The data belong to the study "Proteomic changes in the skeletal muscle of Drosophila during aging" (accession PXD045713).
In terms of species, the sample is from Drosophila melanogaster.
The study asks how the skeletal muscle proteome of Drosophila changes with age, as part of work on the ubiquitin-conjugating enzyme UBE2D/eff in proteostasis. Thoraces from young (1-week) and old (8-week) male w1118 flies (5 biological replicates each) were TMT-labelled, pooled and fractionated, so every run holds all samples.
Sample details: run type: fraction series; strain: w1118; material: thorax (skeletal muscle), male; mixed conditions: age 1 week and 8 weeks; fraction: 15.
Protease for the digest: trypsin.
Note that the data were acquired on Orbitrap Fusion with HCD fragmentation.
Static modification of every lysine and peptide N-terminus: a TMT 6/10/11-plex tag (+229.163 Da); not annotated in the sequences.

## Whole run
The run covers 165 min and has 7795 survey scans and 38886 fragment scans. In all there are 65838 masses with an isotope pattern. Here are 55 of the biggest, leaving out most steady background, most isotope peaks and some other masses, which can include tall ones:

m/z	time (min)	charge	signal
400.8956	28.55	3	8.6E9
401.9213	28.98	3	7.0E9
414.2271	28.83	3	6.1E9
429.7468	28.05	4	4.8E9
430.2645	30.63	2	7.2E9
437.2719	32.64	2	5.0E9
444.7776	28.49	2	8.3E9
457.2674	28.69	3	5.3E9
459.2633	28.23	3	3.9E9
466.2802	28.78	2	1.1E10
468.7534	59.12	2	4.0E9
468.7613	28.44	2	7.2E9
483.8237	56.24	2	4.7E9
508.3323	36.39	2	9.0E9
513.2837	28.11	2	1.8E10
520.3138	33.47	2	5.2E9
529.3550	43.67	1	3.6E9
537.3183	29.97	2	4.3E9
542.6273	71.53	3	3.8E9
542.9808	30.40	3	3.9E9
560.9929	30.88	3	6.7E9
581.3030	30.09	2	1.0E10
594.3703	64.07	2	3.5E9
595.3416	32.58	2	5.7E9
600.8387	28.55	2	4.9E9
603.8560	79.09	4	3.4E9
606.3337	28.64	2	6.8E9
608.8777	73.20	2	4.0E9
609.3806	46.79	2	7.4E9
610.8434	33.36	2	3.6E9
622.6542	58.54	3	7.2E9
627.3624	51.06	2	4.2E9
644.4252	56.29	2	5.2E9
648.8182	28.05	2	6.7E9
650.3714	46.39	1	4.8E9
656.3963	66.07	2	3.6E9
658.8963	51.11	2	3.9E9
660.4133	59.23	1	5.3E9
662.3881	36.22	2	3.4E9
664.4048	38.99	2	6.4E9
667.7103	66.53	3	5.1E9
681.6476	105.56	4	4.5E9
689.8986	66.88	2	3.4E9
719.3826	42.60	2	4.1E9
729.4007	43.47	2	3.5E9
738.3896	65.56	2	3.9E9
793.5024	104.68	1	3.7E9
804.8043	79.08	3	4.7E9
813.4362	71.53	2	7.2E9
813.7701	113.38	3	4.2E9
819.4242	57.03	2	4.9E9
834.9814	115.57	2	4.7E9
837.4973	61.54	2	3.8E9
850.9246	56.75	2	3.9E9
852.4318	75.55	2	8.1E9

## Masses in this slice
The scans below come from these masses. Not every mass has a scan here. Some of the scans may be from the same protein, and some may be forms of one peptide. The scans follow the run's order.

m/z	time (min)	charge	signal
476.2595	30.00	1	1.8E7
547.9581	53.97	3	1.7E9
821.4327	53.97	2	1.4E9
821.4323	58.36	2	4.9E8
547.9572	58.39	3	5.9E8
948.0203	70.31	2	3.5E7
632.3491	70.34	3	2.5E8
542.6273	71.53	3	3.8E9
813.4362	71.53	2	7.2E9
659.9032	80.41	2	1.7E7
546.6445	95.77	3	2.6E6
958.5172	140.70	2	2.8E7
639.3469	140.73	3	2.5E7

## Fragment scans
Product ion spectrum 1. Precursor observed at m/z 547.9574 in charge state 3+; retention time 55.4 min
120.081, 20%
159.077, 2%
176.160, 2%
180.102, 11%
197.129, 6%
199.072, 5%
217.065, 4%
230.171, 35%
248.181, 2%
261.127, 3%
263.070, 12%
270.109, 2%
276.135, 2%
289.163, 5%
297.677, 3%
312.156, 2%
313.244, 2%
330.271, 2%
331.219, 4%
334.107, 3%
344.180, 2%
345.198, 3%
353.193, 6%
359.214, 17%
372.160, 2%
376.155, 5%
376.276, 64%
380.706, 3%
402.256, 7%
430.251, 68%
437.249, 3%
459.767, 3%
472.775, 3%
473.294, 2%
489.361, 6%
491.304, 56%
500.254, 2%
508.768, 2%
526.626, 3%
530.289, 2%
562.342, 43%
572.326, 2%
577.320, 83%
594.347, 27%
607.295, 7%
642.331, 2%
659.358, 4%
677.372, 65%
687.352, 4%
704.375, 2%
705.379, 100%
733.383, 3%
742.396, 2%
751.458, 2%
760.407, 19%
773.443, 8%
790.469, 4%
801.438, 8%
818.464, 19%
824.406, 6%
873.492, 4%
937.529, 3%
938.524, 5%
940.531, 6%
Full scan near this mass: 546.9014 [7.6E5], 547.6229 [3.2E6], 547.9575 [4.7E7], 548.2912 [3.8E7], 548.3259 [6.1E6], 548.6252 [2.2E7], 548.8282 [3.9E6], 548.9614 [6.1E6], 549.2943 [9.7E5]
Ranking:
  EAFQLM[+15.9949]DADK	99%
Peak annotations: y1 at 376.276 | y2 at 491.304 | y3 at 562.342 | y4 at 677.372 | y5 at 824.406 | y9++ at 642.331 | b1 at 359.214 | b2 at 430.251 | b3 at 577.320 | b4 at 705.379 | b5 at 818.464 | y2-H2O at 473.294 | y4-H2O at 659.358 | y5-CH4SO at 760.407 | y6-CH4SO at 873.492 | b5-NH3 at 801.438 | a1 at 331.219 | a2 at 402.256 | a5 at 790.469 | prec-CH4SO+++ at 526.626 | LM[+15.9949] internal at 261.127 | M[+15.9949]D internal at 263.070 | FQ internal at 276.135 | M[+15.9949]DA internal at 334.107 | LM[+15.9949]D internal at 376.155 | Imm-F at 120.081 | tag ion at 230.171

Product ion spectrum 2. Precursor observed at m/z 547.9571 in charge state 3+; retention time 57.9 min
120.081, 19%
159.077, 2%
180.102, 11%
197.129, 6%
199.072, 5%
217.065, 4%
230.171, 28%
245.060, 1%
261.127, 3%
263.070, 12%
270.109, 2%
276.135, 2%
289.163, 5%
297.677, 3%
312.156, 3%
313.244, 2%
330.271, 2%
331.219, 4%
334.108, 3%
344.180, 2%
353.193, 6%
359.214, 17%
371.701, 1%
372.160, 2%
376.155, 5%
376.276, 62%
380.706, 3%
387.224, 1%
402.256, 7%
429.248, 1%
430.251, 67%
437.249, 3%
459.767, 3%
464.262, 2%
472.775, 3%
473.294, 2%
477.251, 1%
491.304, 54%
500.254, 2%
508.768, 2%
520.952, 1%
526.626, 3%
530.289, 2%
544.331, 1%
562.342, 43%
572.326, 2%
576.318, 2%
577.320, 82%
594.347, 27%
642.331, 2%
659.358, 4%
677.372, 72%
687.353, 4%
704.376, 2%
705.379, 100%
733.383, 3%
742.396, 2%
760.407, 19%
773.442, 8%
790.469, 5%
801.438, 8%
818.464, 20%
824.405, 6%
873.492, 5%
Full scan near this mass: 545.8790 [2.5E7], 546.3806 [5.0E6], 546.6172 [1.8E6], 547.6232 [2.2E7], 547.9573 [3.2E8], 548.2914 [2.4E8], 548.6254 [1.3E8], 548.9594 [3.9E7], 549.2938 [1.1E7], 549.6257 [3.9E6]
The same precursor as scan 1, but 3 min later. Shared peaks include scan 1's b4, b5, y1, y2, y3, y4, y5 and y9++.
Ranking:
  EAFQLM[+15.9949]DADK	99%
Peak annotations: y1 at 376.276 | y2 at 491.304 | y3 at 562.342 | y4 at 677.372 | y5 at 824.405 | y9++ at 642.331 | b1 at 359.214 | b2 at 430.251 | b3 at 577.320 | b4 at 705.379 | b5 at 818.464 | y2-H2O at 473.294 | y3-H2O at 544.331 | y4-H2O at 659.358 | y5-CH4SO at 760.407 | y6-CH4SO at 873.492 | b5-NH3 at 801.438 | a1 at 331.219 | a2 at 402.256 | a5 at 790.469 | prec-CH4SO+++ at 526.626 | LM[+15.9949] internal at 261.127 | M[+15.9949]D internal at 263.070 | FQ internal at 276.135 | M[+15.9949]DA internal at 334.108 | LM[+15.9949]D internal at 376.155 | Imm-F at 120.081 | tag ion at 230.171

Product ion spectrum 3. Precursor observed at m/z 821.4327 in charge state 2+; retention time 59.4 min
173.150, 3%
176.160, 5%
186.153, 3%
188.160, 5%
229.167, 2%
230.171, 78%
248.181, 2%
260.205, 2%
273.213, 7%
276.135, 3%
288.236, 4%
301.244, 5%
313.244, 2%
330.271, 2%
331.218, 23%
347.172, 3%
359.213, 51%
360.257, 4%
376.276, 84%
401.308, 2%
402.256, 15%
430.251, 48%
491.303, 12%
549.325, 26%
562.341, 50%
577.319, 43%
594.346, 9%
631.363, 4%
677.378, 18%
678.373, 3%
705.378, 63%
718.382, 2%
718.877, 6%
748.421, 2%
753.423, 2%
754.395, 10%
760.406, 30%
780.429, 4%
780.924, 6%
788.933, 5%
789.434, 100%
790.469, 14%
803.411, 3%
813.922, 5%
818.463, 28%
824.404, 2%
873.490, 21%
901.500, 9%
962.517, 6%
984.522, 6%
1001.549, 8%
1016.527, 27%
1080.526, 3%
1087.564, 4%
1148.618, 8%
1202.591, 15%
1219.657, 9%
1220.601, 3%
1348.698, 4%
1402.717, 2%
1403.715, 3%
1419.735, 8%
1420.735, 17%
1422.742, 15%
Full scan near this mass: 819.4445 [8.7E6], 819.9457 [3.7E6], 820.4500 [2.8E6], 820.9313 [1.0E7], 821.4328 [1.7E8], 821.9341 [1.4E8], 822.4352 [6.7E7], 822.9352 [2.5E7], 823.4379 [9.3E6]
The same neutral mass as scan 1, at another charge, but 4 min later. Shared peaks include scan 1's b2, b3, b4, b5, y1, y2, y3 and y5.
Ranking:
  EAFQLM[+15.9949]DADK	99%
Peak annotations: y1 at 376.276 | y2 at 491.303 | y3 at 562.341 | y5 at 824.404 | b1 at 359.213 | b2 at 430.251 | b3 at 577.319 | b4 at 705.378 | b5 at 818.463 | b7 at 1080.526 | y5-CH4SO at 760.406 | y6-CH4SO at 873.490 | y7-CH4SO at 1001.549 | y8-CH4SO at 1148.618 | y9-CH4SO at 1219.657 | b6-CH4SO at 901.500 | b7-CH4SO at 1016.527 | b8-CH4SO at 1087.564 | b9-CH4SO at 1202.591 | a1 at 331.218 | a2 at 402.256 | a3 at 549.325 | a4 at 677.378 | a5 at 790.469 | prec-CH4SO++ at 789.434 | FQ internal at 276.135 | AFQ internal at 347.172 | tag ion at 230.171

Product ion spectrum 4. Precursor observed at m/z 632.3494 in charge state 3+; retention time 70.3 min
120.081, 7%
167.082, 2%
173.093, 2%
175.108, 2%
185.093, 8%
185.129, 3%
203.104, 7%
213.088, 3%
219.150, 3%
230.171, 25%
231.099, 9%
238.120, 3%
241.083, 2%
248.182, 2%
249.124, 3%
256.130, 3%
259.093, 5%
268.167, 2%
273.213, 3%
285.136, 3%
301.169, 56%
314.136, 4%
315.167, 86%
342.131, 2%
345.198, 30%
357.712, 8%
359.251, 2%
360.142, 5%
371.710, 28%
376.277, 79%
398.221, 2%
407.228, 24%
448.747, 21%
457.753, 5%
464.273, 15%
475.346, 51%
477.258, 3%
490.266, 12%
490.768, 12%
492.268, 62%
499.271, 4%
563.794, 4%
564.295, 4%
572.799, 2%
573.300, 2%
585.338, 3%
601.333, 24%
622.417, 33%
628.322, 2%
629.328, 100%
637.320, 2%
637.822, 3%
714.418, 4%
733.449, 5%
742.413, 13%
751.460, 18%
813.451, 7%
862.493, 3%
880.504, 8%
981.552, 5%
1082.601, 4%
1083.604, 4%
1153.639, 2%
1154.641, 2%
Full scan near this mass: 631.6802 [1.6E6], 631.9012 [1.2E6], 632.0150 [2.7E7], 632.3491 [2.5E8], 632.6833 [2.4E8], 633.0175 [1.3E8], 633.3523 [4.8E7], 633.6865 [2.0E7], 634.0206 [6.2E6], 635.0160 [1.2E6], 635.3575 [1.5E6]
Ranking:
  DFHIATTEEFVK	99%
Peak annotations: y1 at 376.277 | y2 at 475.346 | y3 at 622.417 | y4 at 751.460 | y5 at 880.504 | y6 at 981.552 | y7 at 1082.601 | y8 at 1153.639 | b1 at 345.198 | b2 at 492.268 | b3 at 629.328 | b3++ at 315.167 | b4 at 742.413 | b4++ at 371.710 | b5 at 813.451 | b5++ at 407.228 | b6++ at 457.753 | b8++ at 572.799 | b9++ at 637.320 | y1-NH3 at 359.251 | y4-H2O at 733.449 | y5-H2O at 862.493 | b5-H2O++ at 398.221 | b6-H2O++ at 448.747 | b7-H2O++ at 499.271 | b8-H2O++ at 563.794 | a2 at 464.273 | a3 at 601.333 | a4 at 714.418 | AT internal at 173.093 | TT-CO internal at 175.108 | TT-H2O internal at 185.093 | IA internal at 185.129 | TT internal at 203.104 | TE-H2O internal at 213.088 | TE internal at 231.099 | EE-H2O internal at 241.083 | EE internal at 259.093 | FH internal at 285.136 | TEE-H2O internal at 342.131 | TEE internal at 360.142 | Imm-F at 120.081 | tag ion at 230.171 | b8-H2O++ M+1 at 564.295 | b8++ M+1 at 573.300 | b9++ M+1 at 637.822 | y7 M+1 at 1083.604 | y8 M+1 at 1154.641

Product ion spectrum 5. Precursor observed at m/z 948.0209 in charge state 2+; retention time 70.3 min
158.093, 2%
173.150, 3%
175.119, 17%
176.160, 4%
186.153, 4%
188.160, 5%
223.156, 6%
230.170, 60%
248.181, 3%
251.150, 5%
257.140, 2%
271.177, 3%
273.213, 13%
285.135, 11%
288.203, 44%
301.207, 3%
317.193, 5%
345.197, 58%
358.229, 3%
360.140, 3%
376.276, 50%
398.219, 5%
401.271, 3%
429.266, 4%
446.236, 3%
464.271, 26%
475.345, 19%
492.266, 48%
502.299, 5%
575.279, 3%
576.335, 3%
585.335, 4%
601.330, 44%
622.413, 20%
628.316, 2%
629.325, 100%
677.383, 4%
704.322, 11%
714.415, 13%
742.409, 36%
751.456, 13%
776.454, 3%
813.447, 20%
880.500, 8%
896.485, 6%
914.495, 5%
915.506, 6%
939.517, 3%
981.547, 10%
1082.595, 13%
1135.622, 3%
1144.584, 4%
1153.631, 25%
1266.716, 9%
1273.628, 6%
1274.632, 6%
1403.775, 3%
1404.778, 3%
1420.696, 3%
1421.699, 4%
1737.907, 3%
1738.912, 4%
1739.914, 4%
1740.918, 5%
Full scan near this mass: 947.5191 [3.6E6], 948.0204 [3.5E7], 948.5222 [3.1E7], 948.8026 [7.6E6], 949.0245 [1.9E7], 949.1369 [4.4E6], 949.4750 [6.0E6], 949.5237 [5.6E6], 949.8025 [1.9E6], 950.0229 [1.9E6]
The same neutral mass as scan 4, in a different charge state and at about the same time. The peaks in common include scan 4's y1, y2, y3, y4, y5, y6, y7 and y8.
Ranking:
  DFHIATTEEFVK	99%
Peak annotations: y1 at 376.276 | y2 at 475.345 | y3 at 622.413 | y4 at 751.456 | y5 at 880.500 | y6 at 981.547 | y7 at 1082.595 | y8 at 1153.631 | y9 at 1266.716 | y10 at 1403.775 | b1 at 345.197 | b2 at 492.266 | b3 at 629.325 | b4 at 742.409 | b5 at 813.447 | b6 at 914.495 | b8 at 1144.584 | b9 at 1273.628 | b10 at 1420.696 | y8-H2O at 1135.622 | b6-H2O at 896.485 | b9-H2O++ at 628.316 | a2 at 464.271 | a3 at 601.330 | a4 at 714.415 | HI-CO internal at 223.156 | HI internal at 251.150 | FH-CO internal at 257.140 | FH internal at 285.135 | TEE internal at 360.140 | FHI internal at 398.219 | tag ion at 230.170 | b9 M+1 at 1274.632 | y10 M+1 at 1404.778 | b10 M+1 at 1421.699

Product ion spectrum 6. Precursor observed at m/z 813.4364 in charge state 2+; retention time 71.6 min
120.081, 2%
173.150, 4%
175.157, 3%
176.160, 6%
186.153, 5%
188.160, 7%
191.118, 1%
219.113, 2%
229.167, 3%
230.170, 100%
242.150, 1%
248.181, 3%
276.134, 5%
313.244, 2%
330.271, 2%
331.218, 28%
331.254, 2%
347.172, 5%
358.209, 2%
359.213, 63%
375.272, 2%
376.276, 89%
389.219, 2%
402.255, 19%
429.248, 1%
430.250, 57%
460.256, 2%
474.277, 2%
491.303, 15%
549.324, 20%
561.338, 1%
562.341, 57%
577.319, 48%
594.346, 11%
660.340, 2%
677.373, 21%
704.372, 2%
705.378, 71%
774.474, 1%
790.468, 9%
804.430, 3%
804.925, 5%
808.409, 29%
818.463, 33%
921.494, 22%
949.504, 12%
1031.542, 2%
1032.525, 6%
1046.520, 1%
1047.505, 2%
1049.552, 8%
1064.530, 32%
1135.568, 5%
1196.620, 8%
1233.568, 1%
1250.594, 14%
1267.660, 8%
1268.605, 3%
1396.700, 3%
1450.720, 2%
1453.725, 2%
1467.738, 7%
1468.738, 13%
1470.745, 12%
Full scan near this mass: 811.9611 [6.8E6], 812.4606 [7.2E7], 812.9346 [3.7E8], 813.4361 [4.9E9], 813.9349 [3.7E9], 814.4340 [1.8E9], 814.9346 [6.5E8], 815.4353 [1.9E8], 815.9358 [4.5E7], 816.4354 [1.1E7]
Relative to scan 2, the neutral mass is about 15.99 Da lighter. The peaks in common include that scan's b2, b3, b4, b5, y1, y2, y3 and y4. Shifted by that mass: scan 2's y5 to 808.409.
Ranking:
  EAFQLMDADK	99%
Peak annotations: y1 at 376.276 | y2 at 491.303 | y3 at 562.341 | y4 at 677.373 | y5 at 808.409 | y6 at 921.494 | y7 at 1049.552 | y8 at 1196.620 | y9 at 1267.660 | b1 at 359.213 | b2 at 430.250 | b3 at 577.319 | b4 at 705.378 | b5 at 818.463 | b6 at 949.504 | b7 at 1064.530 | b8 at 1135.568 | b9 at 1250.594 | y2-NH3 at 474.277 | y4-NH3 at 660.340 | y7-H2O at 1031.542 | y7-NH3 at 1032.525 | b7-H2O at 1046.520 | b7-NH3 at 1047.505 | b9-NH3 at 1233.568 | a1 at 331.218 | a2 at 402.255 | a3 at 549.324 | a5 at 790.468 | prec-H2O++ at 804.430 | prec-NH3++ at 804.925 | AF-CO internal at 191.118 | AF internal at 219.113 | QL internal at 242.150 | FQ internal at 276.134 | AFQ internal at 347.172 | FQL internal at 389.219 | AFQL internal at 460.256 | Imm-F at 120.081 | tag ion at 230.170

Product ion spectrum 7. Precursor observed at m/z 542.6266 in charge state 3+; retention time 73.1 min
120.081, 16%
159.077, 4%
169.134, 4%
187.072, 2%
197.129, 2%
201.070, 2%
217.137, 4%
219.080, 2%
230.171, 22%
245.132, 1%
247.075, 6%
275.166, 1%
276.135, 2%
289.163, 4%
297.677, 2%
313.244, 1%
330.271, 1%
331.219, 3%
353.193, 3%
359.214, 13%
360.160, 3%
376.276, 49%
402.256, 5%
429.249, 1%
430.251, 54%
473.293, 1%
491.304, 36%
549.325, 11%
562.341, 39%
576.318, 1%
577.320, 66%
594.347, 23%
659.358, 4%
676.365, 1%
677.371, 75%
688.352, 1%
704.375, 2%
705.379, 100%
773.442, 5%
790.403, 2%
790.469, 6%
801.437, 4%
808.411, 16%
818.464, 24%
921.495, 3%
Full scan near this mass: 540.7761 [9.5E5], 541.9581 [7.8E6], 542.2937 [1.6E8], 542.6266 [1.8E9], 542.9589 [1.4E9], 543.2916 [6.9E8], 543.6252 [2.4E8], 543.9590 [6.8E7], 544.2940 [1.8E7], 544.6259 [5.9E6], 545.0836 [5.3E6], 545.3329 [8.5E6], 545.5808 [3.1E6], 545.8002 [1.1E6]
Same neutral mass as scan 6, at another charge. Recurring here: that scan's b4, b5, y1, y2, y3, y4, y5 and y6.
Ranking:
  EAFQLMDADK	99%
Peak annotations: y1 at 376.276 | y2 at 491.304 | y3 at 562.341 | y4 at 677.371 | y5 at 808.411 | y6 at 921.495 | b1 at 359.214 | b2 at 430.251 | b3 at 577.320 | b4 at 705.379 | b5 at 818.464 | y2-H2O at 473.293 | y4-H2O at 659.358 | y5-H2O at 790.403 | b4-NH3 at 688.352 | b5-NH3 at 801.437 | a1 at 331.219 | a2 at 402.256 | a3 at 549.325 | a5 at 790.469 | DA-CO internal at 159.077 | DA internal at 187.072 | LM-CO internal at 217.137 | MD-CO internal at 219.080 | LM internal at 245.132 | MD internal at 247.075 | FQ internal at 276.135 | LMD internal at 360.160 | Imm-F at 120.081 | tag ion at 230.171

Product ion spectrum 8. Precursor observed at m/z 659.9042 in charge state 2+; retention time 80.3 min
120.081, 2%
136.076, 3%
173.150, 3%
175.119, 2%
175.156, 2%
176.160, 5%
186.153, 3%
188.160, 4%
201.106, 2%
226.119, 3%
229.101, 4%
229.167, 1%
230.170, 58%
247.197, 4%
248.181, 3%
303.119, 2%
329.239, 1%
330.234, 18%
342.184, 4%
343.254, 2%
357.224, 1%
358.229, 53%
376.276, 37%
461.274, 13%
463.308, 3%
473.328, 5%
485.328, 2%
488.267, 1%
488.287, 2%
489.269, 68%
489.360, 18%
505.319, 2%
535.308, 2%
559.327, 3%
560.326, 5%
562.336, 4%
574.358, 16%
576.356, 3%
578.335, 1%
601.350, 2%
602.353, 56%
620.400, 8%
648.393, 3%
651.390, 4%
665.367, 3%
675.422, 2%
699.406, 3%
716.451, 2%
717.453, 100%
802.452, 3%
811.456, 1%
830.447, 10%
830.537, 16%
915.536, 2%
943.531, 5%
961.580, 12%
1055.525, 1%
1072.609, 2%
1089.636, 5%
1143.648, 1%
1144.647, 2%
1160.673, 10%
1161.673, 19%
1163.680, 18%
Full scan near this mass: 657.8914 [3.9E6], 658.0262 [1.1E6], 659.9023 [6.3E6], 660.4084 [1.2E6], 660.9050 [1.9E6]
Ranking:
  QMLPMLK	99%
Peak annotations: y1 at 376.276 | y2 at 489.360 | y3 at 620.400 | y4 at 717.453 | y5 at 830.537 | y6 at 961.580 | b1 at 358.229 | b2 at 489.269 | b3 at 602.353 | b4 at 699.406 | b5 at 830.447 | b6 at 943.531 | a1 at 330.234 | a2 at 461.274 | a3 at 574.358 | a5 at 802.452 | a6 at 915.536 | prec-NH3++ at 651.390 | PM-CO internal at 201.106 | PM internal at 229.101 | MLP internal at 342.184 | tag ion at 230.170

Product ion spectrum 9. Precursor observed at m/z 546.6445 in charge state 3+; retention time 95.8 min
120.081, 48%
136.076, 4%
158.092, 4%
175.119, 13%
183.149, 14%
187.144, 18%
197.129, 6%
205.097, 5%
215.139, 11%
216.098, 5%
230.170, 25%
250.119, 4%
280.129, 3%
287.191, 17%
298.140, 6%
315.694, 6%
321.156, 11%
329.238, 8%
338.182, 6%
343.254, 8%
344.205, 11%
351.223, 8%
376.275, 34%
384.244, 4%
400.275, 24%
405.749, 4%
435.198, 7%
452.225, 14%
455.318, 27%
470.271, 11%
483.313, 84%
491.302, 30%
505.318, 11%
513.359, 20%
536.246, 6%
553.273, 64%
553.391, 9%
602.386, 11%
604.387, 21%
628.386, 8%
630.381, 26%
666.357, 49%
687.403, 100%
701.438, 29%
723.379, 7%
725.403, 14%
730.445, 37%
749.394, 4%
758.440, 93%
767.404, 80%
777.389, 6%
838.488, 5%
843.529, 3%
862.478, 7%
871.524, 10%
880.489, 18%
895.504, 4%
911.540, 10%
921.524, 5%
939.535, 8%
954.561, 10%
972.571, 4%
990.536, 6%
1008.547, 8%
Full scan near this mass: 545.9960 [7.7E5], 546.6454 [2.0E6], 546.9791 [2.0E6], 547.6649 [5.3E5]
Ranking:
  GPVFGALTITNYR	99%
Peak annotations: y1 at 175.119 | y2 at 338.182 | y3 at 452.225 | y4 at 553.273 | y5 at 666.357 | y6 at 767.404 | y7 at 880.489 | y9 at 1008.547 | b1 at 287.191 | b2 at 384.244 | b3 at 483.313 | b4 at 630.381 | b5 at 687.403 | b6 at 758.440 | b7 at 871.524 | b8 at 972.571 | y1-NH3 at 158.092 | y2-NH3 at 321.156 | y3-NH3 at 435.198 | y4-NH3 at 536.246 | y6-H2O at 749.394 | y7-H2O at 862.478 | y9-H2O at 990.536 | b8-H2O at 954.561 | a3 at 455.318 | a4 at 602.386 | a6 at 730.445 | a7 at 843.529 | LT-CO internal at 187.144 | PV internal at 197.129 | FG internal at 205.097 | LT internal at 215.139 | TN internal at 216.098 | Imm-F at 120.081 | Imm-Y at 136.076 | tag ion at 230.170

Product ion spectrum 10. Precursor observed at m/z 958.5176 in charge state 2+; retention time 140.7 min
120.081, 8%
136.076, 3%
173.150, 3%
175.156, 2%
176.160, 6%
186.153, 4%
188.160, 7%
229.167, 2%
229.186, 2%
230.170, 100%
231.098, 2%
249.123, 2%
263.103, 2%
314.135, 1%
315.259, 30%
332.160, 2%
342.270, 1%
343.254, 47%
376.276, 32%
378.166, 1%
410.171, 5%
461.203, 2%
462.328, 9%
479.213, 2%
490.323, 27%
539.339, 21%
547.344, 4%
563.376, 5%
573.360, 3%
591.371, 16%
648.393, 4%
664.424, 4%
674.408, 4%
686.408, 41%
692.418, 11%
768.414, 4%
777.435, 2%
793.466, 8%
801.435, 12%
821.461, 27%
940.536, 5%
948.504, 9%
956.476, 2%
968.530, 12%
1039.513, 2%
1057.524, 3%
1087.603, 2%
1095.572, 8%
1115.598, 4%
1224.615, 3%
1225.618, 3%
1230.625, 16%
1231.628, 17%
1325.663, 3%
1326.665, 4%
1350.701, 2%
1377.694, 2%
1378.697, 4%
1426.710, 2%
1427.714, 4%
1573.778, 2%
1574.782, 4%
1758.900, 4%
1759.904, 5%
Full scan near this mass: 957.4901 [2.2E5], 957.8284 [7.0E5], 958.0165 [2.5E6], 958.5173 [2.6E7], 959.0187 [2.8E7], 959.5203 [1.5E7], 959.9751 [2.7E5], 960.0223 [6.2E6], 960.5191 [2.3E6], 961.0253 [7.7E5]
Ranking:
  LFTTEFFDFYK	99%
Peak annotations: y1 at 376.276 | y2 at 539.339 | y3 at 686.408 | y4 at 801.435 | y5 at 948.504 | y6 at 1095.572 | y7 at 1224.615 | y8 at 1325.663 | y9 at 1426.710 | y10 at 1573.778 | b1 at 343.254 | b2 at 490.323 | b3 at 591.371 | b4 at 692.418 | b5 at 821.461 | b6 at 968.530 | b7 at 1115.598 | b8 at 1230.625 | b9 at 1377.694 | b3-H2O at 573.360 | b4-H2O at 674.408 | a1 at 315.259 | a2 at 462.328 | a3 at 563.376 | a4 at 664.424 | a5 at 793.466 | a6 at 940.536 | a7 at 1087.603 | TE internal at 231.098 | FT internal at 249.123 | FD internal at 263.103 | TEF internal at 378.166 | FFD internal at 410.171 | FTTE internal at 479.213 | Imm-F at 120.081 | Imm-Y at 136.076 | tag ion at 230.170 | y7 M+1 at 1225.618 | b8 M+1 at 1231.628 | y8 M+1 at 1326.665 | b9 M+1 at 1378.697 | y9 M+1 at 1427.714 | y10 M+1 at 1574.782

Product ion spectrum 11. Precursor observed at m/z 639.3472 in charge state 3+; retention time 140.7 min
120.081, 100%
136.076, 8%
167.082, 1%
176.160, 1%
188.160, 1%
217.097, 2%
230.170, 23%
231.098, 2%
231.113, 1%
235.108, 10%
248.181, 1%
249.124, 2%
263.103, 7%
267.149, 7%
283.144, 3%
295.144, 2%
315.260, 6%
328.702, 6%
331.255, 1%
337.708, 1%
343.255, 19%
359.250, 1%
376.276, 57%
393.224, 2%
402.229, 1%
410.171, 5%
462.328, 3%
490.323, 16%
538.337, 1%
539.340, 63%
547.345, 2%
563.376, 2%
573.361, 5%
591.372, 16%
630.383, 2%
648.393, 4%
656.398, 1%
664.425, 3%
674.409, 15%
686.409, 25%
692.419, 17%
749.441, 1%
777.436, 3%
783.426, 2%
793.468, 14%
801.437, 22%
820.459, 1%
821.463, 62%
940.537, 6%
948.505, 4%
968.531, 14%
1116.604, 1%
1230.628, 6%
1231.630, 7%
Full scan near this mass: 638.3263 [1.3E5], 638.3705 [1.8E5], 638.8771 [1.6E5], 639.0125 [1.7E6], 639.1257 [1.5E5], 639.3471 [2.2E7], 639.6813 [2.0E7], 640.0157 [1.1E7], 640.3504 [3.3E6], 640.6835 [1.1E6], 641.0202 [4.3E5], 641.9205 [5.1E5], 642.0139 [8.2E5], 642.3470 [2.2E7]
The same neutral mass as scan 10, in a different charge state and at about the same time. Recurring here: scan 10's b5, b6, b8, y1, y2, y3, y4 and y5.
Ranking:
  LFTTEFFDFYK	99%
Peak annotations: y1 at 376.276 | y2 at 539.340 | y3 at 686.409 | y4 at 801.437 | y5 at 948.505 | b1 at 343.255 | b2 at 490.323 | b3 at 591.372 | b4 at 692.419 | b5 at 821.463 | b6 at 968.531 | b8 at 1230.628 | y1-NH3 at 359.250 | y4-H2O at 783.426 | b3-H2O at 573.361 | b4-H2O at 674.409 | a1 at 315.260 | a2 at 462.328 | a3 at 563.376 | a4 at 664.425 | a5 at 793.468 | a6 at 940.537 | TE internal at 231.098 | FT-H2O internal at 231.113 | FD-CO internal at 235.108 | FT internal at 249.124 | FD internal at 263.103 | FF-CO internal at 267.149 | FF internal at 295.144 | FFD internal at 410.171 | Imm-F at 120.081 | Imm-Y at 136.076 | tag ion at 230.170 | b8 M+1 at 1231.630

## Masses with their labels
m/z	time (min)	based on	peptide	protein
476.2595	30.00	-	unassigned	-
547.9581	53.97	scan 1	EAFQLM[+15.9949]DADK	Mlc2
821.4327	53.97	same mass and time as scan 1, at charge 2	EAFQLM[+15.9949]DADK	Mlc2
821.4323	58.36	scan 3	EAFQLM[+15.9949]DADK	Mlc2
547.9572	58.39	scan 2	EAFQLM[+15.9949]DADK	Mlc2
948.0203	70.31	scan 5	DFHIATTEEFVK	Acc
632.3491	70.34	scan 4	DFHIATTEEFVK	Acc
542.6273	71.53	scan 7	EAFQLMDADK	Mlc2
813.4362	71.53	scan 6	EAFQLMDADK	Mlc2
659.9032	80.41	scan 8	QMLPMLK	Karybeta3
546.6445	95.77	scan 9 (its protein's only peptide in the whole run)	GPVFGALTITNYR	mtm (rests on one peptide)
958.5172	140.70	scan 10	LFTTEFFDFYK	Karybeta3
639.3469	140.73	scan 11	LFTTEFFDFYK	Karybeta3

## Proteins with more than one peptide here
- Scans 8, 10 and 11: 2 peptides of FI07923p (Karybeta3, Q9VN44). These scans cover residues 66-76 and 707-713 of its 1105 residues.